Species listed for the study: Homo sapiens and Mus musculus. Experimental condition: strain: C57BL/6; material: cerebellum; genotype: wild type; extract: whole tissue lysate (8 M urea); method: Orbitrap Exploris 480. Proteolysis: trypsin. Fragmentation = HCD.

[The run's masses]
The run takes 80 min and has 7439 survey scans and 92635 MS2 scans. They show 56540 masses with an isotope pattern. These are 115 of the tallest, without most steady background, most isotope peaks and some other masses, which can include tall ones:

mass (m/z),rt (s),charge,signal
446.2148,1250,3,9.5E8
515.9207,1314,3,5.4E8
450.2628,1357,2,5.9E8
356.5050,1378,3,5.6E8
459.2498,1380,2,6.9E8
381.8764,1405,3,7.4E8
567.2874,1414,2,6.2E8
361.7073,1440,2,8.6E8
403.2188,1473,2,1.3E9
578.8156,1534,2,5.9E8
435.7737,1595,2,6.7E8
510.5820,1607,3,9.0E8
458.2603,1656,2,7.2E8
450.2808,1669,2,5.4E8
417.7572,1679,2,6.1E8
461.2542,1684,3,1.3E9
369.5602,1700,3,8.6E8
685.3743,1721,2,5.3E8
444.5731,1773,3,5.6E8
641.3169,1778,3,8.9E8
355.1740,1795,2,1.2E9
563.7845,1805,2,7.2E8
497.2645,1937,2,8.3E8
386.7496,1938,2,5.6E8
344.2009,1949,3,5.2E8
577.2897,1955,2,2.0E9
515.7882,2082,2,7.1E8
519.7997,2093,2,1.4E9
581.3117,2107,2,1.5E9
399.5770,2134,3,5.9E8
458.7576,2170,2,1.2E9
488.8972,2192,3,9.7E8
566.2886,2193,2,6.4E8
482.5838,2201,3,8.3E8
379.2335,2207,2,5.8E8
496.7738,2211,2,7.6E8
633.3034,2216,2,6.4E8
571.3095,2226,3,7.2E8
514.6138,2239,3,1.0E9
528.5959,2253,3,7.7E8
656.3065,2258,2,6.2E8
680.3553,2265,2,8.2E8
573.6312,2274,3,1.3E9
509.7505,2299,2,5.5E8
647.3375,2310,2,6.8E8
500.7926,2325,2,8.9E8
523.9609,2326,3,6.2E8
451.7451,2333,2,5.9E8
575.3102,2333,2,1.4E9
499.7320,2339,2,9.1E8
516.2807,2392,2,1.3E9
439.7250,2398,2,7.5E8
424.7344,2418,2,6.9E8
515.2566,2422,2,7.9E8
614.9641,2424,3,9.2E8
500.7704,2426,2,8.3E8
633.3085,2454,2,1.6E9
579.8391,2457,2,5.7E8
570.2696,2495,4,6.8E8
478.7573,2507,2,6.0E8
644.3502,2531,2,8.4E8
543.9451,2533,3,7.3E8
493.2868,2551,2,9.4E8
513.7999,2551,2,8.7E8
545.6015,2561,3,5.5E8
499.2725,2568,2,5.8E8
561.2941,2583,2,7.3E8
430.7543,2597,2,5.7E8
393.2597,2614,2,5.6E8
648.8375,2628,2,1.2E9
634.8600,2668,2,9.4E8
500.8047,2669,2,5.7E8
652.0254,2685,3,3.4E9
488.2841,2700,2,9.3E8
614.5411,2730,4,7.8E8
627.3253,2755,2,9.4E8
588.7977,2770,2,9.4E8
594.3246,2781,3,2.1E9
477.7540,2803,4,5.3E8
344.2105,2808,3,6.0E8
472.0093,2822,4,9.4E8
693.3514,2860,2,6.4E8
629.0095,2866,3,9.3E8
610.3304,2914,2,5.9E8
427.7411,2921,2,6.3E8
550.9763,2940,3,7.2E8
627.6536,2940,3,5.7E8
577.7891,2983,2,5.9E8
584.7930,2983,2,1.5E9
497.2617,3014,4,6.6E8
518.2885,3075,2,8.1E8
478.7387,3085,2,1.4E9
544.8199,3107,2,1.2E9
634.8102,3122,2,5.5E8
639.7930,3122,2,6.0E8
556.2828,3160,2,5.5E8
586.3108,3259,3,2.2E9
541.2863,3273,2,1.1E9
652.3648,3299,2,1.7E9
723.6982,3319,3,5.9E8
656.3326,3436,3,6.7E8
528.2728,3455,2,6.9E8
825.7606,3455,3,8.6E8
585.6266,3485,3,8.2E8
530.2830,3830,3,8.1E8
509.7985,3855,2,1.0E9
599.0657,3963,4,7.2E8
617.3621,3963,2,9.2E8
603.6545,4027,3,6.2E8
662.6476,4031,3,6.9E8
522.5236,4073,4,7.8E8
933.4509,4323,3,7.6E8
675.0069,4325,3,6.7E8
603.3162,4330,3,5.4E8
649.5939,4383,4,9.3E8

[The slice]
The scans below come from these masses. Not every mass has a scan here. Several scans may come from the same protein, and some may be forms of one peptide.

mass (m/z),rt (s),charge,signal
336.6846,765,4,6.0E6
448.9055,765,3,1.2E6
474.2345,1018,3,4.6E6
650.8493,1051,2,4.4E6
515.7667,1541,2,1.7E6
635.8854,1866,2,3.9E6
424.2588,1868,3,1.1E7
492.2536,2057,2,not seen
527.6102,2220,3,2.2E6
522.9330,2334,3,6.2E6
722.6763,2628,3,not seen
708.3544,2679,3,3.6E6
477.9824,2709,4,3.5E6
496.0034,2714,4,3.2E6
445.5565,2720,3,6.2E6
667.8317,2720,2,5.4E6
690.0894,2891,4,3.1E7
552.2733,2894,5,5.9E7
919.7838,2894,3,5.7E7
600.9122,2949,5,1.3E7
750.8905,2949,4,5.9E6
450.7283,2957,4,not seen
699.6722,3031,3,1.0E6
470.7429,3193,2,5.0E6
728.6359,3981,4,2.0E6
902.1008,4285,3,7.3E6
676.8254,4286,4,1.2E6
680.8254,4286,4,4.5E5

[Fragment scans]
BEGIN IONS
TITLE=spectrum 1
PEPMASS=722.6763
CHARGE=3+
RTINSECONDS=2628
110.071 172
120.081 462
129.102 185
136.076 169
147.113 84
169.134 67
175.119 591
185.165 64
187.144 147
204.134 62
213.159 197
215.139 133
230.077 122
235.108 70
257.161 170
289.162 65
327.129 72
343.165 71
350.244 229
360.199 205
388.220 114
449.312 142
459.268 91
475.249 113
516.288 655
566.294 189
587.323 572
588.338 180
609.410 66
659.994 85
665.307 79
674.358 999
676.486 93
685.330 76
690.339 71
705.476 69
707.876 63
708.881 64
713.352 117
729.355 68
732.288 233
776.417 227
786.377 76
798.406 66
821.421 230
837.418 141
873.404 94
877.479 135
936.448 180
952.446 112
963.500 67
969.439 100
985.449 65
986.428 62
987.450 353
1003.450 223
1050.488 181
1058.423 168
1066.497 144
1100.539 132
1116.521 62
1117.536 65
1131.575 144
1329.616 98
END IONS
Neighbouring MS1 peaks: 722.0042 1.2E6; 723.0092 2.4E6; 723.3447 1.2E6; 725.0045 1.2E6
Rank 1: unidentified

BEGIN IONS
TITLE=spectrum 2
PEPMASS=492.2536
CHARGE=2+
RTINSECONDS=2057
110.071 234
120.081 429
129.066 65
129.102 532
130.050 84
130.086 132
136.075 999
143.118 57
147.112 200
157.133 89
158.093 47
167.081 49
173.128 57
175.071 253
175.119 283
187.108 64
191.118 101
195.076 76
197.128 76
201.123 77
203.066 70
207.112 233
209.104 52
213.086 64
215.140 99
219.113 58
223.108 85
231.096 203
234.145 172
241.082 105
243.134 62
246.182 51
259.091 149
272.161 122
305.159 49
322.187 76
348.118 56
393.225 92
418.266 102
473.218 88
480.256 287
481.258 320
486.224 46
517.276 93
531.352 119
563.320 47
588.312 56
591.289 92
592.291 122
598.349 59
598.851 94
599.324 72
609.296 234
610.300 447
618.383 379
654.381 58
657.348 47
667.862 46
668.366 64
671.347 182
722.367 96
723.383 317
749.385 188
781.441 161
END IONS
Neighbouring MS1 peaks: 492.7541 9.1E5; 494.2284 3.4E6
Rank 1: DSYSLALSK
ID confidence: confident, 99%
Alternative assignments: -
From: Potassium channel subfamily T member 1 (Kcnt1, Q6ZPR4)
Fragment matches: y1-H2O at 129.102, y1-NH3 at 130.086, imm(Y) at 136.075, y1 at 147.112, a2 at 175.071, y4-NH3++ at 201.123, b2 at 203.066, y2 at 234.145, int(SLA) at 272.161, b3-H2O at 348.118, y4 at 418.266, y5 at 531.352, y6 at 618.383, y7 at 781.441

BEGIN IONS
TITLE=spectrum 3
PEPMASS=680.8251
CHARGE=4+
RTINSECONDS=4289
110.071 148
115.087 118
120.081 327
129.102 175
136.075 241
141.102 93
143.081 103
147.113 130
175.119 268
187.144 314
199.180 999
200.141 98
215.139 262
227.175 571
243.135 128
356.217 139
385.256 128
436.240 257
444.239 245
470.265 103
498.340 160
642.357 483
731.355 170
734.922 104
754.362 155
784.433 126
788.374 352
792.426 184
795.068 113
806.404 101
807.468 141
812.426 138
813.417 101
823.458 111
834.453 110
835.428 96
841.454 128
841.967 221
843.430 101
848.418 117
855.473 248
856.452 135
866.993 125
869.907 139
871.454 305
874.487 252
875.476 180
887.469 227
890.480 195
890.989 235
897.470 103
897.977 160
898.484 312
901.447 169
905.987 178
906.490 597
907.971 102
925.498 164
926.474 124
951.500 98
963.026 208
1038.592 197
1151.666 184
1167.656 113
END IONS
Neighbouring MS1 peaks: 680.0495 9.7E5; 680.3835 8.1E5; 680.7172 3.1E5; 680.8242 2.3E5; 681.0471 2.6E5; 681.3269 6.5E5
Rank 1: ITGTNAEVM[+15.9949]PAQWEFQIGPC[+57.0215]EGIR
ID confidence: tentative, 60%
Alternative assignments: -
From: Glutamine synthetase (Glul, P15105), if the peptide is right
Fragment matches: imm(F) at 120.081, y1 at 175.119, a2 at 187.144, b2 at 215.139, y6 at 731.355, y7 at 788.374, y8 at 901.447

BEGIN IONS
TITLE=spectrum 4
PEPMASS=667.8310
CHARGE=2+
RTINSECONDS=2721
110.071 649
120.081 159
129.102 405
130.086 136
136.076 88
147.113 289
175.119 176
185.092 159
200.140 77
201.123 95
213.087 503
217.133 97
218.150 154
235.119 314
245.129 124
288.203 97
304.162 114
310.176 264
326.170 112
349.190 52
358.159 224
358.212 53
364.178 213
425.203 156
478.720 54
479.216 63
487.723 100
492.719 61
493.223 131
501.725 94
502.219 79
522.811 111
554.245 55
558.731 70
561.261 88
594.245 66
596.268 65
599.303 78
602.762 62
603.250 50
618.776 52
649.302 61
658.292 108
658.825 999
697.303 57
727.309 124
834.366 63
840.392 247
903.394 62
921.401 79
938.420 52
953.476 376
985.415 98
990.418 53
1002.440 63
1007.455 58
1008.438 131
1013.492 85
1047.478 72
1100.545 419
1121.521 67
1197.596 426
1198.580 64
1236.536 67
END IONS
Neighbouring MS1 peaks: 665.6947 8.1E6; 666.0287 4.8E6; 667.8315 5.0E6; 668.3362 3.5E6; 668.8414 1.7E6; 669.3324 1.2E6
Rank 1: HPFILMYEER
ID confidence: confident, 99%
Alternative assignments: -
From: Dual specificity mitogen-activated protein kinase kinase 4 (Map2k4, P47809)
Fragment matches: imm(H) at 110.071, imm(F) at 120.081, imm(Y) at 136.076, y1 at 175.119, int(PF-CO) at 217.133, b2 at 235.119, int(PF) at 245.129, y2 at 304.162, int(PFI) at 358.212, b3-H2O at 364.178, y4 at 596.268, y9++ at 599.303, precursor-H2O++ at 658.825, y5 at 727.309, y6 at 840.392, y7 at 953.476, b8-H2O at 1013.492, y8 at 1100.545, y9 at 1197.596

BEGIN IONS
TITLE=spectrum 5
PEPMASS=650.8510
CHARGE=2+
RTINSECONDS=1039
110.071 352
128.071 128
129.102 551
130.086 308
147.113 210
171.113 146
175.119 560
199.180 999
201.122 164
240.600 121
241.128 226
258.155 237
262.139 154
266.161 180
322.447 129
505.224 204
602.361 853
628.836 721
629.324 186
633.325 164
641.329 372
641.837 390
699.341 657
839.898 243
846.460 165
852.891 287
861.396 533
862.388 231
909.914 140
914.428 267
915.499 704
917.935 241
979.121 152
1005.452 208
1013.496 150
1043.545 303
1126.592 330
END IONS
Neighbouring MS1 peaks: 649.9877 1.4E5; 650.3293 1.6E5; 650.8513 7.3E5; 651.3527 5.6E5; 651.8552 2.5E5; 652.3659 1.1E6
Rank 1: TRQPTDTNVIR
ID confidence: confident, 99%
Alternative assignments: -
From: Tetratricopeptide repeat protein 9A (Ttc9, Q3V038)
Fragment matches: y1 at 175.119, b2-NH3 at 241.128, b2 at 258.155, y5 at 602.361, precursor-H2O++ at 641.837, b6 at 699.341, b8 at 914.428, y8 at 915.499, b9 at 1013.496, y9 at 1043.545, b10 at 1126.592

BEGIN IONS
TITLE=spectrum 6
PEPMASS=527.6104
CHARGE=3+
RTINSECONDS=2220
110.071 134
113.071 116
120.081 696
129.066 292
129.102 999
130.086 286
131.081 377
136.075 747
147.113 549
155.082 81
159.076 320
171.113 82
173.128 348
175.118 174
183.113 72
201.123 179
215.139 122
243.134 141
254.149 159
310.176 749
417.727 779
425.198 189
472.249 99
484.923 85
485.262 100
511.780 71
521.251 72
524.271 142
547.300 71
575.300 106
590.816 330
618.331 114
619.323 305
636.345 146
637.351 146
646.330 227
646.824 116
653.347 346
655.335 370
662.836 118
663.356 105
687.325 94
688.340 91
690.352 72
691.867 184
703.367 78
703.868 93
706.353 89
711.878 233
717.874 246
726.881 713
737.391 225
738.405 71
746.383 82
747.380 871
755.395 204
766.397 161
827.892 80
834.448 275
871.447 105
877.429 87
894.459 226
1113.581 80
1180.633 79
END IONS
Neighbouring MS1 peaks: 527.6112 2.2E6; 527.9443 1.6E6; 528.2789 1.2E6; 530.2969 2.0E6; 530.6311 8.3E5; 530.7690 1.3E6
Rank 1: ASLESAKQELVDYK
ID confidence: confident, 99%
Alternative assignments: -
From: Golgin subfamily A member 5 (Golga5, Q9QYE6)
Fragment matches: y1-H2O at 129.102, y1-NH3 at 130.086, a2 at 131.081, imm(Y) at 136.075, y1 at 147.113, b2 at 159.076, b3-H2O at 254.149, y2 at 310.176, y3 at 425.198, y8++ at 511.780, y4 at 524.271, y9++ at 547.300, y10++ at 590.816, y5 at 637.351, y11-H2O++ at 646.330, y11-NH3++ at 646.824, y11++ at 655.335, y12-NH3++ at 703.367, y12-NH3++ isotope at 703.868, y12++ at 711.878, y13-H2O++ at 746.383, y13++ at 755.395, y6 at 766.397, y7-NH3 at 877.429, y7 at 894.459, y10 at 1180.633
Likely interfering peptide: GAFSRLDPTGRFEK [z=3] - b2 at 129.066, y5 at 636.345, y6 at 737.391, b7 at 747.380, y7 at 834.448

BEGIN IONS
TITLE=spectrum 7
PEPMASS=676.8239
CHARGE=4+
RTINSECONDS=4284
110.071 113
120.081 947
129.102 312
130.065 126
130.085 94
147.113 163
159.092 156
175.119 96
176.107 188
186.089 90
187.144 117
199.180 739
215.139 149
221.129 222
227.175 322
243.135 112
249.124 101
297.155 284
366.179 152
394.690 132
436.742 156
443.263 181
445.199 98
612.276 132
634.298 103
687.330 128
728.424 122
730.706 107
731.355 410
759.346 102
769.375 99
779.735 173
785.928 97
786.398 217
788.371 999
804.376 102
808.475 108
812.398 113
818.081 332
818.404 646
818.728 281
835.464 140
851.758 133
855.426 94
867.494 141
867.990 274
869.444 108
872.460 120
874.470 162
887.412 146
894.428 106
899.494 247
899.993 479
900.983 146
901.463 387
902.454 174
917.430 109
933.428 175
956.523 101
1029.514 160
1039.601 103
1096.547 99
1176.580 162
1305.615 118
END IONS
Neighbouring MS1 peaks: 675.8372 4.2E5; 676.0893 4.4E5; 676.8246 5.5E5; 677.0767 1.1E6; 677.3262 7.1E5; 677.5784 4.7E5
Rank 1: ITGTNAEVMPAQWEFQIGPC[+57.0215]EGIR
ID confidence: confident, 99%
Alternative assignments: -
From: Glutamine synthetase (Glul, P15105)
Fragment matches: imm(F) at 120.081, imm(W) at 159.092, y1 at 175.119, a2 at 187.144, b2 at 215.139, int(PAQ) at 297.155, y6++ at 366.179, y7++ at 394.690, int(PAQWE) at 612.276, y5 at 634.298, b7 at 687.330, y6 at 731.355, int(PAQWEF) at 759.346, b8-NH3 at 769.375, b8 at 786.398, y7 at 788.371, y15++ at 894.428, y8 at 901.463, b9 at 917.430, y9 at 1029.514, y10 at 1176.580, y11 at 1305.615

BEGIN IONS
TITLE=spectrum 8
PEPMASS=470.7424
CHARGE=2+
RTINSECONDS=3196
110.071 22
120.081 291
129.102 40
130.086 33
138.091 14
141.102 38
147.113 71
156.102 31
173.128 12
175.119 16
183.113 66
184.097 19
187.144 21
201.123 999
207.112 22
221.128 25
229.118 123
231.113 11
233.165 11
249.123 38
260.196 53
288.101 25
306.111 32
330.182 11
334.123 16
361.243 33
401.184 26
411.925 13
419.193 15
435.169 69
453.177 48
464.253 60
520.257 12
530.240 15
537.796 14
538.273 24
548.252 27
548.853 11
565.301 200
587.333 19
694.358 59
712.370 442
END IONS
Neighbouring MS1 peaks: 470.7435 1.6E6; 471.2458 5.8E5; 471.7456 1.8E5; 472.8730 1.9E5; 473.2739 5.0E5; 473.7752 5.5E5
Rank 1: DLFTCTIK
ID confidence: confident, 99%
Alternative assignments: -
From: Cullin-associated NEDD8-dissociated protein 1 (Cand1, Q6ZQ38)
Fragment matches: imm(F) at 120.081, y1-H2O at 129.102, y1-NH3 at 130.086, y1 at 147.113, a2 at 201.123, int(FT-CO) at 221.128, b2 at 229.118, int(FT-H2O) at 231.113, int(FT) at 249.123, y2 at 260.196, int(TCT-H2O) at 288.101, int(TCT) at 306.111, y3 at 361.243, int(TCTI) at 419.193, int(FTCT) at 453.177, y4 at 464.253, y5 at 565.301, y6-H2O at 694.358, y6 at 712.370

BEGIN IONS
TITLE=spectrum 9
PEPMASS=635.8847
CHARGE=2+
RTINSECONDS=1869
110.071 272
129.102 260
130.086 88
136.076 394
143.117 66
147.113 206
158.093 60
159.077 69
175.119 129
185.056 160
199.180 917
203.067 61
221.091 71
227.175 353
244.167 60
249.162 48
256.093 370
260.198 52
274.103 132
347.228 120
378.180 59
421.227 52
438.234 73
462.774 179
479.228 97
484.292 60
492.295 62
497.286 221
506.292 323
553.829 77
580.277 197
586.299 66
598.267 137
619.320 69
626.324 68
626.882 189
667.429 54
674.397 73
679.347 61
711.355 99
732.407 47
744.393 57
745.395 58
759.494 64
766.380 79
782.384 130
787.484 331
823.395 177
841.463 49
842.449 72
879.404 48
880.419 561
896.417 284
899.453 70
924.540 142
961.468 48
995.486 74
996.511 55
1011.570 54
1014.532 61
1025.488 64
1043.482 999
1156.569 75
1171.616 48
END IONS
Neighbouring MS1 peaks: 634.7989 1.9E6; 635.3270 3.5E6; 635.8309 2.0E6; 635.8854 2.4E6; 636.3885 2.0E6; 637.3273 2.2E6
Rank 1: RQYLLLHSLK
ID confidence: confident, 99%
Alternative assignments: -
From: Cullin-associated NEDD8-dissociated protein 1 (Cand1, Q6ZQ38)
Fragment matches: imm(H) at 110.071, y1-H2O at 129.102, y1-NH3 at 130.086, imm(Y) at 136.076, y1 at 147.113, y2 at 260.198, y3 at 347.228, b7++ at 462.774, y4 at 484.292, b8-H2O++ at 497.286, b8++ at 506.292, b9-H2O++ at 553.829, precursor-H2O++ at 626.882, b5 at 674.397, b6 at 787.484, b7 at 924.540, b8 at 1011.570

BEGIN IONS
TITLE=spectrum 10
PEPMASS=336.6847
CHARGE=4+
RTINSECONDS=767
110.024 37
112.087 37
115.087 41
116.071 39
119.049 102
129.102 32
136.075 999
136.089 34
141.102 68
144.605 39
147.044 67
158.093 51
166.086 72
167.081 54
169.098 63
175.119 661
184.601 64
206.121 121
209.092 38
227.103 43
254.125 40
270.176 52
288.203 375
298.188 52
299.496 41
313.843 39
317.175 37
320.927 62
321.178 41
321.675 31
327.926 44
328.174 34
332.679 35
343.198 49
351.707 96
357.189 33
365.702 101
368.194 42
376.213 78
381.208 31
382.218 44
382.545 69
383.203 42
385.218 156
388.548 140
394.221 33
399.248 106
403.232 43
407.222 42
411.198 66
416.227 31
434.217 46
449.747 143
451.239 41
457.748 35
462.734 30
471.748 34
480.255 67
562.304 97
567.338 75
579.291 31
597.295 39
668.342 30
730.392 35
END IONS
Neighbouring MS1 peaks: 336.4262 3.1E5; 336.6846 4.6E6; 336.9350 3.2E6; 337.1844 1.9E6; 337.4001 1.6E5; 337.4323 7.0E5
Rank 1: YNRKPAET[-18.0106]NLR
ID confidence: leaning, 65%
Alternative assignments: YNRKPAE[-18.0106]TNLR (doubtful, 25%)
From: Glutamine synthetase (Glul, P15105)
Fragment matches for the first candidate: imm(R-NH3) at 112.087, imm(Y) at 136.075, int(PA-CO) at 141.102, y2++ at 144.605, y1-NH3 at 158.093, int(PA) at 169.098, y1 at 175.119, y2 at 288.203, b5-H2O++ at 321.178, b5-NH3++ at 321.675, b6-NH3++ at 357.189, b6++ at 365.702, y7-NH3++ at 383.203, y3-NH3 at 385.218, y10+++ at 394.221, int(NRK) at 399.248, b3 at 434.217, b8-H2O++ at 462.734, b8++ at 471.748, b4 at 562.304, y5-NH3 at 597.295, y6-NH3 at 668.342, b6 at 730.392

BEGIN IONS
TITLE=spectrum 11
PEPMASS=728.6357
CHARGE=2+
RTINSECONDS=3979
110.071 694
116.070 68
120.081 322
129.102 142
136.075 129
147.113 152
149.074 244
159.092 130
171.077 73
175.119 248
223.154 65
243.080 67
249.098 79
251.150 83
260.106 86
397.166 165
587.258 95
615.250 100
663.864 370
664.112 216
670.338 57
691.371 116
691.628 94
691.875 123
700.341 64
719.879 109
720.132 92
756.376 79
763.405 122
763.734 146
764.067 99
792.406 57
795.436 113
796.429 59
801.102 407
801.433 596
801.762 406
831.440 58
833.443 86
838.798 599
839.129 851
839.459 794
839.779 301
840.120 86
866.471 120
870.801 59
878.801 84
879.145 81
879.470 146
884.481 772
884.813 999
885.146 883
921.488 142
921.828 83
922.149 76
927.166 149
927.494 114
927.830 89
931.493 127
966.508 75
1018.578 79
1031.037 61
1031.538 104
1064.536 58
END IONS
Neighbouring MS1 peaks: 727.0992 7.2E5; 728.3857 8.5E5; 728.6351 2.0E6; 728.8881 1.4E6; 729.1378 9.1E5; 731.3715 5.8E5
Rank 1: unidentified

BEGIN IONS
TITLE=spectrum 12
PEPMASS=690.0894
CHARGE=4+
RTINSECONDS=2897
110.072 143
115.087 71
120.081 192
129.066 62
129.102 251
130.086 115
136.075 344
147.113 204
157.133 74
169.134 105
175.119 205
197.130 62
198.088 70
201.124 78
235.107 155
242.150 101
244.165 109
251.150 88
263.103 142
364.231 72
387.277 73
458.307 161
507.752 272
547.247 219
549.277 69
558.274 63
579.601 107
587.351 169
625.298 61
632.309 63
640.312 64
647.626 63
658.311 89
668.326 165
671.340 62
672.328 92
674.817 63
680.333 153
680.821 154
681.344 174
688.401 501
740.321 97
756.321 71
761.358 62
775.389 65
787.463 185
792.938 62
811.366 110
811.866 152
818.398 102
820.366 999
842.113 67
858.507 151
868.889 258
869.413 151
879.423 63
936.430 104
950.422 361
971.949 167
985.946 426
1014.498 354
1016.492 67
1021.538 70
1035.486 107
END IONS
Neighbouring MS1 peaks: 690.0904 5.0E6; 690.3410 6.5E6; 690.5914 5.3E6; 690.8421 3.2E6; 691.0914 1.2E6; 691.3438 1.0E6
Rank 1: KGYFEDRRPSANCDPYAVTEAIVR
ID confidence: confident, 99%
Alternative assignments: -
From: Glutamine synthetase (Glul, P15105)
Fragment matches: imm(F) at 120.081, imm(Y) at 136.075, y1 at 175.119, int(VT) at 201.124, int(YA) at 235.107, y3 at 387.277, y4 at 458.307, b14+++ at 547.247, b15+++ at 579.601, y5 at 587.351, b5 at 625.298, y6 at 688.401, b6 at 740.321, y14++ at 761.358, y7 at 787.463, b14-H2O++ at 811.366, b14-NH3++ at 811.866, b14++ at 820.366, y8 at 858.507, b15++ at 868.889, b16++ at 950.422, b17++ at 985.946, b18++ at 1035.486

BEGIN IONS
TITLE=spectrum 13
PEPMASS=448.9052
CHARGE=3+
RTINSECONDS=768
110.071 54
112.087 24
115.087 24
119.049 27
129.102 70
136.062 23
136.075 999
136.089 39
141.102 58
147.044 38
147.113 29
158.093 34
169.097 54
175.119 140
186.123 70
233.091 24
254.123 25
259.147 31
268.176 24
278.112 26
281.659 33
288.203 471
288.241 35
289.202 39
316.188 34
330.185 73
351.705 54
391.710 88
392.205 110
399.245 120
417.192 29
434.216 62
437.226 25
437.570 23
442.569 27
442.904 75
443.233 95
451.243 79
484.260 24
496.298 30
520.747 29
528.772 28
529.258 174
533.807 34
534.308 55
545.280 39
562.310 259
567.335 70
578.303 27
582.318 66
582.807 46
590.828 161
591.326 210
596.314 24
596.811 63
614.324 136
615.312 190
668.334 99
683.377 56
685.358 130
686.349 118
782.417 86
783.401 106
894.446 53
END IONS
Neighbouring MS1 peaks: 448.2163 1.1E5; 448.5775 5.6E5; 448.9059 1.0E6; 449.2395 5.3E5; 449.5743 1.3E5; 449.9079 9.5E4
Rank 1: YNRKPAETN[-17.0265]LR
ID confidence: leaning, 70%
Alternative assignments: -
From: Glutamine synthetase (Glul, P15105), if the peptide is right
Fragment matches: imm(R-NH3) at 112.087, imm(Y) at 136.075, int(PA-CO) at 141.102, y1-NH3 at 158.093, int(PA) at 169.097, y1 at 175.119, b2 at 278.112, b4++ at 281.659, y2 at 288.203, b5++ at 330.185, y7++ at 392.205, int(NRK) at 399.245, b3-NH3 at 417.192, b3 at 434.216, precursor-H2O+++ at 442.904, precursor-NH3+++ at 443.233, int(NRKP) at 496.298, b9-NH3++ at 520.747, b9++ at 529.258, y9++ at 534.308, b4-NH3 at 545.280, b4 at 562.310, y10-H2O++ at 582.318, y10-NH3++ at 582.807, y10++ at 591.326, y5 at 615.312, y6-H2O at 668.334, y6 at 686.349, y7 at 783.401

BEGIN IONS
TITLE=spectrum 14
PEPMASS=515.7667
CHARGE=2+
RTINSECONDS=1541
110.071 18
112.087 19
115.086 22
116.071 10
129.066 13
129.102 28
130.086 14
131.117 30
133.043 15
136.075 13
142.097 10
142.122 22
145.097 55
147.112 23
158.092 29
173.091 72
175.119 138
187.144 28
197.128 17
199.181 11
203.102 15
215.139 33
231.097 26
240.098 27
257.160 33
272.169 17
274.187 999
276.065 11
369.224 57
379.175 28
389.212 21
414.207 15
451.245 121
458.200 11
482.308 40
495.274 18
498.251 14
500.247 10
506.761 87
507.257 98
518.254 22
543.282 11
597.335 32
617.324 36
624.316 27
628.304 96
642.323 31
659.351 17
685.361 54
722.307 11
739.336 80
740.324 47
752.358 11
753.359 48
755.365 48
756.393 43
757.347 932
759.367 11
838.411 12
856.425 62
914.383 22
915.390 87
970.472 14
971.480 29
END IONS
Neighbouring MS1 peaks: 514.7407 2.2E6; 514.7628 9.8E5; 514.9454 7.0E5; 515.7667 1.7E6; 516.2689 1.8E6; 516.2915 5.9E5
Rank 1: EQRVEDVR
ID confidence: confident, 99%
Alternative assignments: -
From: Microtubule-associated protein 1 light chain 3 beta (Map1lc3b, Q9CQV6) (or a close relative)
Fragment matches: imm(R-NH3) at 112.087, y1-NH3 at 158.092, y1 at 175.119, b2-H2O at 240.098, y2-NH3 at 257.160, y2 at 274.187, b6++ at 379.175, y3 at 389.212, b3 at 414.207, y7++ at 451.245, b4-H2O at 495.274, y4-H2O at 500.247, precursor-H2O++ at 506.761, precursor-NH3++ at 507.257, y4 at 518.254, y5 at 617.324, b5-H2O at 624.316, b5 at 642.323, b6-H2O at 739.336, b6-NH3 at 740.324, y6-NH3 at 756.393, b6 at 757.347, b7-H2O at 838.411, b7 at 856.425

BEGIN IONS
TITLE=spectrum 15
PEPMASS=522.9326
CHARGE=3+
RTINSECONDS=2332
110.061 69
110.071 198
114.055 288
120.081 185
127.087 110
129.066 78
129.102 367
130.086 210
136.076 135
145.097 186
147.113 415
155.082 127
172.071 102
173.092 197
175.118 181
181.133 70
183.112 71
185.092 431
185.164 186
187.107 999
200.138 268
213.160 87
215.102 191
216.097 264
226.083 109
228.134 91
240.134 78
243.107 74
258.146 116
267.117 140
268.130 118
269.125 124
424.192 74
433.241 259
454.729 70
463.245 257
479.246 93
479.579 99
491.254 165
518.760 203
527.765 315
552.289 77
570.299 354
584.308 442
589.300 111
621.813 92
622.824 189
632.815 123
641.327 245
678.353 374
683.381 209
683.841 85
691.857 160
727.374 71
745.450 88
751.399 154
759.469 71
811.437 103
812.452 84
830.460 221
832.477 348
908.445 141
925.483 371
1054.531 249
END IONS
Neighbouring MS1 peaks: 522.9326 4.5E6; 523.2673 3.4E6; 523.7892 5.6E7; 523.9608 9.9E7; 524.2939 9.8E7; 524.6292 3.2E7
Rank 1: [+42.0106]-AATNLENQLHSAQK
ID confidence: confident, 99%
Alternative assignments: -
From: Coiled-coil domain-containing protein 92 (Ccdc92, Q8VDN4)
Fragment matches: imm(H) at 110.071, b1 at 114.055, y1-H2O at 129.102, y1-NH3 at 130.086, int(AT-CO) at 145.097, y1 at 147.113, int(AT-H2O) at 155.082, int(AT) at 173.092, b2 at 185.092, int(NL-CO) at 200.138, int(TN) at 216.097, int(NL) at 228.134, int(NQ) at 243.107, a3 at 258.146, b3-H2O at 268.130, int(HSAQ) at 424.192, y4 at 433.241, y8-NH3++ at 454.729, y8++ at 463.245, y9-H2O++ at 518.760, y9++ at 527.765, y5-H2O at 552.289, y5 at 570.299, y10++ at 584.308, y11-NH3++ at 632.815, y11++ at 641.327, y6 at 683.381, y12++ at 691.857, y13++ at 727.374, y7 at 811.437, y8-NH3 at 908.445, y8 at 925.483, y9 at 1054.531

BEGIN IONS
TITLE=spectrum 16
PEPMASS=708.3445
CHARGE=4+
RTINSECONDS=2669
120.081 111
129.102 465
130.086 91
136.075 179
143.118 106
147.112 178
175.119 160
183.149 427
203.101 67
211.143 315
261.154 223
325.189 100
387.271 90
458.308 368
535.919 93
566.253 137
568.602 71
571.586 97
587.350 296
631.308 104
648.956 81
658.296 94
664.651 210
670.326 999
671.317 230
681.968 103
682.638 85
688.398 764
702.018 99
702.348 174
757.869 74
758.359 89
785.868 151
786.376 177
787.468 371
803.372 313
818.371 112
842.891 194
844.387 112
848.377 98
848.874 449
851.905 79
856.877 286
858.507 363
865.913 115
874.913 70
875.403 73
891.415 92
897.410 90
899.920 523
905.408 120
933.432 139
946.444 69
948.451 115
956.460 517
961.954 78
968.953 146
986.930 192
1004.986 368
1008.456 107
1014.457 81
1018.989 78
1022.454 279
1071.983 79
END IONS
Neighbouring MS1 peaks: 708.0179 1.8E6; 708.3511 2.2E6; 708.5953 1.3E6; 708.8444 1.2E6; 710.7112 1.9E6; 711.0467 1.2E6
Rank 1: KGYFEDRRPSANC[+57.0215]DP[+15.9949]YAVTEAIVR
ID confidence: doubtful, 15%
Alternative assignments: KGYFEDRRP[+15.9949]SANC[+57.0215]DPYAVTEAIVR (doubtful, 15%)
From: Glutamine synthetase (Glul, P15105), if the peptide is right
Fragment matches for the first candidate: imm(F) at 120.081, imm(Y) at 136.075, y1 at 175.119, y3 at 387.271, y4 at 458.308, b14+++ at 566.253, y5 at 587.350, b16+++ at 658.296, b17+++ at 681.968, y6 at 688.398, b12-H2O++ at 702.348, y7 at 787.468, b14++ at 848.874, y8 at 858.507, b15++ at 905.408, b16++ at 986.930, b17++ at 1022.454, b18++ at 1071.983

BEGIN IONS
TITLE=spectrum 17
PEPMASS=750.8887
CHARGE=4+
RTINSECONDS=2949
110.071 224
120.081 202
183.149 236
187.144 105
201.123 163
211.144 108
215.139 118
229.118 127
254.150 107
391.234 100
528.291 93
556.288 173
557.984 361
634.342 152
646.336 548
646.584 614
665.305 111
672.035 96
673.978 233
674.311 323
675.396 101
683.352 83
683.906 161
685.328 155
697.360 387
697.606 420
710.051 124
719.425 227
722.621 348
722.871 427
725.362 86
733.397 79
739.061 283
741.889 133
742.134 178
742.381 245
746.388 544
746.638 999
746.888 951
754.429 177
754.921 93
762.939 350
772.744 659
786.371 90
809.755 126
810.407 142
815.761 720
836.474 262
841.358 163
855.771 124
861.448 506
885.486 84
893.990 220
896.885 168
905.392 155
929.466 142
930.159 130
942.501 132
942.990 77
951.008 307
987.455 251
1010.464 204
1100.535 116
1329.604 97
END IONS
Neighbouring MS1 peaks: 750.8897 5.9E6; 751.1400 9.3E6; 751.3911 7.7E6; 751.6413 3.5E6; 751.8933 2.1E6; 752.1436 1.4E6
Rank 1: LTGFHETSNINDFSAGVANRGASIRIPR
ID confidence: fairly confident, 90%
Alternative assignments: -
From: Glutamine synthetase (Glul, P15105)
Fragment matches: imm(H) at 110.071, imm(F) at 120.081, int(IP-CO) at 183.149, a2 at 187.144, int(SI) at 201.123, int(IP) at 211.144, b2 at 215.139, b3-H2O at 254.150, a5 at 528.291, b5 at 556.288, y16+++ at 557.984, y18+++ at 634.342, b12++ at 665.305, y19+++ at 672.035, y13-NH3++ at 675.396, y13++ at 683.906, b6 at 685.328, y26++++ at 697.360, y26++++ isotope at 697.606, y20+++ at 710.051, y14++ at 719.425, y27++++ at 722.621, y27++++ isotope at 722.871, y21+++ at 739.061, precursor-H2O++++ at 746.388, precursor-NH3++++ at 746.638, precursor-NH3++++ isotope at 746.888, y15-NH3++ at 754.429, y15++ at 762.939, y22+++ at 772.744, b7 at 786.371, y23+++ at 815.761, y16++ at 836.474, y24+++ at 861.448, y17++ at 893.990, y26+++ at 929.466, y18-NH3++ at 942.501, y18++ at 951.008, b9 at 987.455, b10 at 1100.535, b12 at 1329.604

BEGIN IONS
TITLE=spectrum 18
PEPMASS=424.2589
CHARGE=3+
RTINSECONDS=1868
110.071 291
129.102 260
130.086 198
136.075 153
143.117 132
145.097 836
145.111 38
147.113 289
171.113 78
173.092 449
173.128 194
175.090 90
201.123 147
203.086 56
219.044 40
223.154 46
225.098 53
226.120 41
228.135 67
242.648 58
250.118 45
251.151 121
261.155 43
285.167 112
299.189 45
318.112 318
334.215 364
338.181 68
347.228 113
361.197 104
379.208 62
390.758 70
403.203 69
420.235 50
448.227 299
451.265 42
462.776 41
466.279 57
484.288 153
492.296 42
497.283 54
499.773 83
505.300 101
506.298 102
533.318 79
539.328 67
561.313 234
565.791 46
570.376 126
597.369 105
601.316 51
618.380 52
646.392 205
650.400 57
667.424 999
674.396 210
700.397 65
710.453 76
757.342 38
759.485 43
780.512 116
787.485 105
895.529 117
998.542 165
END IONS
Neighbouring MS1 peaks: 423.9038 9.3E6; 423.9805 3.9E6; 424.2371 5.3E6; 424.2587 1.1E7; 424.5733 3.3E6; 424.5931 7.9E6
The same neutral mass as scan 9, at another charge and at about the same time. Shared peaks include scan 9's b5, b6, b7++, b8++, y1, y3 and y4.
Rank 1: RQYLLLHSLK
ID confidence: confident, 99%
Alternative assignments: -
From: Cullin-associated NEDD8-dissociated protein 1 (Cand1, Q6ZQ38)
Fragment matches: imm(H) at 110.071, y1-H2O at 129.102, y1-NH3 at 130.086, imm(Y) at 136.075, y1 at 147.113, y4++ at 242.648, b2 at 285.167, y5++ at 299.189, int(LHS) at 338.181, y3 at 347.228, a3 at 420.235, b3 at 448.227, int(LLHS) at 451.265, b7++ at 462.776, y4-H2O at 466.279, y4 at 484.288, b8-H2O++ at 497.283, b8++ at 506.298, a4 at 533.318, b4 at 561.313, y5 at 597.369, b5 at 674.396, y6 at 710.453, a6 at 759.485, b6 at 787.485

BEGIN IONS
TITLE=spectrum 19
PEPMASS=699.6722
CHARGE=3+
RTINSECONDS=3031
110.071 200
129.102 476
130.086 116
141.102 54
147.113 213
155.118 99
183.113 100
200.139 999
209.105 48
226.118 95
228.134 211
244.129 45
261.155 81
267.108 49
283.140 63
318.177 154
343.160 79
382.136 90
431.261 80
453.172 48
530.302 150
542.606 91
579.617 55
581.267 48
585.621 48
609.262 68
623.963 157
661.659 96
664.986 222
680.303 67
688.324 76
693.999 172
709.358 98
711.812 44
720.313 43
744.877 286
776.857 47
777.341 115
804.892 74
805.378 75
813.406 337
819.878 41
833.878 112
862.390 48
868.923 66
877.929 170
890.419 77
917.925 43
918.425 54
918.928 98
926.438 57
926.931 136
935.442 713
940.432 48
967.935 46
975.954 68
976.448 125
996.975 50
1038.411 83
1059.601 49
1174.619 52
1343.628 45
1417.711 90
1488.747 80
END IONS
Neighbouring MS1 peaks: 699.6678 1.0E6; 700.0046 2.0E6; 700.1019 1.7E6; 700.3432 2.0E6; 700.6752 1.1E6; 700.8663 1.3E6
Rank 1: NIDEHANEDVERMLLGNK
ID confidence: confident, 99%
Alternative assignments: -
From: Ras-related protein Rab-10 (Rab10, P61027)
Fragment matches: imm(H) at 110.071, y1-H2O at 129.102, y1-NH3 at 130.086, y1 at 147.113, a2 at 200.139, int(HA) at 209.105, b2 at 228.134, y2-NH3 at 244.129, y2 at 261.155, int(EH) at 267.108, y3 at 318.177, b3 at 343.160, int(DEH) at 382.136, y4 at 431.261, int(DEHA) at 453.172, y9++ at 530.302, a5 at 581.267, y15+++ at 585.621, b5 at 609.262, y16+++ at 623.963, y17+++ at 661.659, b6 at 680.303, precursor-NH3+++ at 693.999, y12++ at 709.358, b12++ at 711.812, y13++ at 744.877, b13++ at 777.341, y14-NH3++ at 804.892, y14++ at 813.406, b14++ at 833.878, y15-H2O++ at 868.923, y15++ at 877.929, b15++ at 890.419, b16++ at 918.928, y16-H2O++ at 926.438, y16-NH3++ at 926.931, y16++ at 935.442, b17++ at 975.954, b17++ isotope at 976.448, b9 at 1038.411, y9 at 1059.601, y10 at 1174.619, y12 at 1417.711, y13 at 1488.747

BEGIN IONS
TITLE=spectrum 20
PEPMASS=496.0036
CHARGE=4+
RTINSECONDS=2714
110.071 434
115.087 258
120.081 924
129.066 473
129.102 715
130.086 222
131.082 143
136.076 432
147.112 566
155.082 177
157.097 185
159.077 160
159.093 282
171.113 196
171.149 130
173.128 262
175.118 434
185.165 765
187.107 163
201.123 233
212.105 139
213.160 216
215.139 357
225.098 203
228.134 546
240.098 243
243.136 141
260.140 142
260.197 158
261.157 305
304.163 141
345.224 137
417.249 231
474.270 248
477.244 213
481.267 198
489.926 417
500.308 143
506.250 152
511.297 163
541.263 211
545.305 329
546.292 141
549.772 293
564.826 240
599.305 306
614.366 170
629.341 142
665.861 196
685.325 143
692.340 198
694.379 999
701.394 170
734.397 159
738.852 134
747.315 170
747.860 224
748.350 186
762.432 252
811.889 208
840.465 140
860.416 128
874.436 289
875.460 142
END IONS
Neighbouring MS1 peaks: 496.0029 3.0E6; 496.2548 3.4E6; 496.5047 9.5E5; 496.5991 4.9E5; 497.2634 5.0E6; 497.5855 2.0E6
Rank 1: VLEQQWVSHTFDHINK
ID confidence: confident, 99%
Alternative assignments: -
From: E3 ubiquitin-protein ligase UBR3 (Ubr3, Q5U430)
Fragment matches: imm(H) at 110.071, imm(F) at 120.081, y1-H2O at 129.102, y1-NH3 at 130.086, y2++ at 131.082, y1 at 147.112, imm(W) at 159.093, a2 at 185.165, b2 at 213.160, y2 at 261.157, y8++ at 506.250, y4 at 511.297, y9-NH3++ at 541.263, y9++ at 549.772, y10++ at 599.305, y11++ at 692.340, y12-NH3++ at 747.860, y13-NH3++ at 811.889, y7 at 874.436

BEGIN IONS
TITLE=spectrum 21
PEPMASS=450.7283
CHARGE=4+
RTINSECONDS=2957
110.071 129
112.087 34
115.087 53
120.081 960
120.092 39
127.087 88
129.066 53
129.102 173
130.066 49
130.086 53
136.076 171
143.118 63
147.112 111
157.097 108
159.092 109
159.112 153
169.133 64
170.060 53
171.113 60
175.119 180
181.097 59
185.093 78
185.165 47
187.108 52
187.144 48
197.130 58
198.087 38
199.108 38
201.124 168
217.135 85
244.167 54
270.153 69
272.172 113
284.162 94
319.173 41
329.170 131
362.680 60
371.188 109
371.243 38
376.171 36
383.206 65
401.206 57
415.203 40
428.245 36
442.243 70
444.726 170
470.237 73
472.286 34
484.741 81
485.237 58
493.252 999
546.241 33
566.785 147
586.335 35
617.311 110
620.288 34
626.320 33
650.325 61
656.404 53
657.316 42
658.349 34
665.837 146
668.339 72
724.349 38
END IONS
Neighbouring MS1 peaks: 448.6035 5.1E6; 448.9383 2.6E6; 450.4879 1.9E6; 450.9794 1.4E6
Rank 1: SPVWPTFPFHREGSR
ID confidence: confident, 99%
Alternative assignments: -
From: Cold shock domain-containing protein C2 (Csdc2, Q91YQ3)
Fragment matches: imm(H) at 110.071, imm(R-NH3) at 112.087, imm(F) at 120.081, a2 at 157.097, imm(W) at 159.092, int(PV-CO) at 169.133, int(PT-CO) at 171.113, y1 at 175.119, int(PT-H2O) at 181.097, b2 at 185.093, int(PV) at 197.130, int(PT) at 199.108, b3 at 284.162, y3 at 319.173, y8+++ at 329.170, y6-NH3++ at 362.680, y6++ at 371.188, int(PVW) at 383.206, a4 at 442.243, y7++ at 444.726, b4 at 470.237, y8-NH3++ at 484.741, y8++ at 493.252, y9++ at 566.785, y10++ at 617.311, b6-H2O at 650.325, y11-NH3++ at 657.316, y11++ at 665.837, b6 at 668.339, y6-NH3 at 724.349

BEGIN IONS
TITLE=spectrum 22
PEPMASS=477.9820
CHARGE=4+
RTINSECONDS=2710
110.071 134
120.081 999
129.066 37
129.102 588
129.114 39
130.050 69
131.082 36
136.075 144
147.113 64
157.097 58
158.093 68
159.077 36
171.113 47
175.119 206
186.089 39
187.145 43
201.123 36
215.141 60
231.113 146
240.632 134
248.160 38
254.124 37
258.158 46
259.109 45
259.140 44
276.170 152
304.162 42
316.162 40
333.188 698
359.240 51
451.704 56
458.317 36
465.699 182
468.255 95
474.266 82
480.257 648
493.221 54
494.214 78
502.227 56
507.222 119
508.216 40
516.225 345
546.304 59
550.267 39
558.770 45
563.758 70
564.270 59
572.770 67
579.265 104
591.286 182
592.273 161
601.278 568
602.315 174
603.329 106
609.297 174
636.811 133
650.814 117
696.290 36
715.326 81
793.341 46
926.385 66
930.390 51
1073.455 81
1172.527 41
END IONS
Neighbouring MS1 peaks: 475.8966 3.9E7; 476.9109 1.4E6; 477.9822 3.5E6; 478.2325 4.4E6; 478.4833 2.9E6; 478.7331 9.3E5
Rank 1: KFMADCPHTIGVEFGTR
ID confidence: confident, 99%
Alternative assignments: -
From: Ras-related protein Rab-14 (Rab14, Q91V41)
Fragment matches: imm(H) at 110.071, imm(F) at 120.081, int(GV-CO) at 129.102, imm(R) at 129.114, int(GT-CO) at 131.082, int(GV) at 157.097, y1-NH3 at 158.093, int(GT) at 159.077, int(IG) at 171.113, y1 at 175.119, int(TI-CO) at 187.145, int(TI) at 215.141, b4-NH3++ at 231.113, y4++ at 240.632, b2-H2O at 258.158, b2-NH3 at 259.140, b2 at 276.170, y3-NH3 at 316.162, y3 at 333.188, b8++ at 465.699, y4 at 480.257, b9-H2O++ at 507.222, b9++ at 516.225, b10-H2O++ at 563.758, b10++ at 572.770, y5-H2O at 591.286, y5-NH3 at 592.273, b11++ at 601.278, y5 at 609.297, b12++ at 650.814, b6 at 696.290, b13++ at 715.326, b7 at 793.341, b8 at 930.390

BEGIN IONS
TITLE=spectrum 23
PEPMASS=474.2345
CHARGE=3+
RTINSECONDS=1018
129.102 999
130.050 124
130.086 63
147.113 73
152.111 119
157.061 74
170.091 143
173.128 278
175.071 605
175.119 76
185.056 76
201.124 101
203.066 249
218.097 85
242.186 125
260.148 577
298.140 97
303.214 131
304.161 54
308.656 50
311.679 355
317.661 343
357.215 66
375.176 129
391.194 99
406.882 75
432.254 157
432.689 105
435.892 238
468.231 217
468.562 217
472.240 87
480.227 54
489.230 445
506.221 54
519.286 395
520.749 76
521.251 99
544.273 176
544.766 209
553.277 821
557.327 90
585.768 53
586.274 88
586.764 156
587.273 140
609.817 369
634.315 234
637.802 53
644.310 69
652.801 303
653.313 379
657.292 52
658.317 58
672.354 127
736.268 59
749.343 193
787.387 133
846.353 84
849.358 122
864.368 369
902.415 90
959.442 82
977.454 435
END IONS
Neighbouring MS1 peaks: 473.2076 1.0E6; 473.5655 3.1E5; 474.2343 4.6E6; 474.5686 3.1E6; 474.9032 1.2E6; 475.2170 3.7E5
Rank 1: DSIKLDDDSERK
ID confidence: confident, 99%
Alternative assignments: -
From: Cullin-associated NEDD8-dissociated protein 1 (Cand1, Q6ZQ38)
Fragment matches: y1-H2O at 129.102, y1-NH3 at 130.086, y1 at 147.113, y2++ at 152.111, int(SI-CO) at 173.128, a2 at 175.071, b2-H2O at 185.056, int(SI) at 201.124, b2 at 203.066, int(IK) at 242.186, y4++ at 260.148, b3-H2O at 298.140, y2 at 303.214, y5-H2O++ at 308.656, y5++ at 317.661, int(KLD) at 357.215, y6++ at 375.176, y10+++ at 406.882, y3 at 432.254, y7++ at 432.689, y11+++ at 435.892, precursor-H2O+++ at 468.231, precursor-NH3+++ at 468.562, int(KLDD) at 472.240, y8-H2O++ at 480.227, y8++ at 489.230, y4 at 519.286, y9-H2O++ at 544.273, y9-NH3++ at 544.766, y9++ at 553.277, b5 at 557.327, y10++ at 609.817, y5 at 634.315, b11++ at 637.802, b6 at 672.354, y6 at 749.343, b7 at 787.387, y7-H2O at 846.353, y7 at 864.368, b8 at 902.415, y8-H2O at 959.442, y8 at 977.454

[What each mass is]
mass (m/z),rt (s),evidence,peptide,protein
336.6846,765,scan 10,YNRKPAET[-18.0106]NLR (site uncertain),Glul
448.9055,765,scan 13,YNRKPAETN[-17.0265]LR (uncertain),"Glul, if the peptide is right"
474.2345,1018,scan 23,DSIKLDDDSERK,Cand1
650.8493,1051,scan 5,TRQPTDTNVIR,Ttc9
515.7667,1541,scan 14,EQRVEDVR,Map1lc3b (or a close relative)
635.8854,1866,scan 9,RQYLLLHSLK,Cand1
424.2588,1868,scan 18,RQYLLLHSLK,Cand1
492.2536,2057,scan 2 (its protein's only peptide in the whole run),DSYSLALSK,Kcnt1 (rests on one peptide)
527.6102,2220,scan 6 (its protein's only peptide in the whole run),ASLESAKQELVDYK,Golga5 (rests on one peptide)
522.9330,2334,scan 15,[+42.0106]-AATNLENQLHSAQK,Ccdc92
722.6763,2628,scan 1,unassigned,-
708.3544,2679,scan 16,KGYFEDRRPSANC[+57.0215]DP[+15.9949]YAVTEAIVR (only a guess),"Glul, if the peptide is right"
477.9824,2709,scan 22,KFMADCPHTIGVEFGTR,Rab14
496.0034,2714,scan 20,VLEQQWVSHTFDHINK,Ubr3
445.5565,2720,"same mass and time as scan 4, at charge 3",HPFILMYEER,Map2k4
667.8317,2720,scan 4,HPFILMYEER,Map2k4
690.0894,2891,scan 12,KGYFEDRRPSANCDPYAVTEAIVR,Glul
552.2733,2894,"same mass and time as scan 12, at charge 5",KGYFEDRRPSANCDPYAVTEAIVR,Glul
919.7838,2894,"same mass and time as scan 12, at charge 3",KGYFEDRRPSANCDPYAVTEAIVR,Glul
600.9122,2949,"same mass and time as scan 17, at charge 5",LTGFHETSNINDFSAGVANRGASIRIPR,Glul
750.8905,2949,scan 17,LTGFHETSNINDFSAGVANRGASIRIPR,Glul
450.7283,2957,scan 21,SPVWPTFPFHREGSR,Csdc2
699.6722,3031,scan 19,NIDEHANEDVERMLLGNK,Rab10
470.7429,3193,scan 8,DLFTCTIK,Cand1
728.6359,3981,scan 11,unassigned,-
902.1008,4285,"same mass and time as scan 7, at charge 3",ITGTNAEVMPAQWEFQIGPC[+57.0215]EGIR,Glul
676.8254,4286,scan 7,ITGTNAEVMPAQWEFQIGPC[+57.0215]EGIR,Glul
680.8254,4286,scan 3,ITGTNAEVM[+15.9949]PAQWEFQIGPC[+57.0215]EGIR (uncertain),"Glul, if the peptide is right"

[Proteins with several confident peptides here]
- Scans 7, 10, 12 and 17: 4 peptides of Glutamine synthetase (Glul, P15105). These scans cover residues 104-114, 190-213, 300-327 and 334-357 of its 373 residues. Scans 3, 13 and 16 may belong here too.
- Scans 8, 9, 18 and 23: 3 peptides of Cullin-associated NEDD8-dissociated protein 1 (Cand1, Q6ZQ38). These scans cover residues 37-48, 567-574 and 905-914 of its 1230 residues.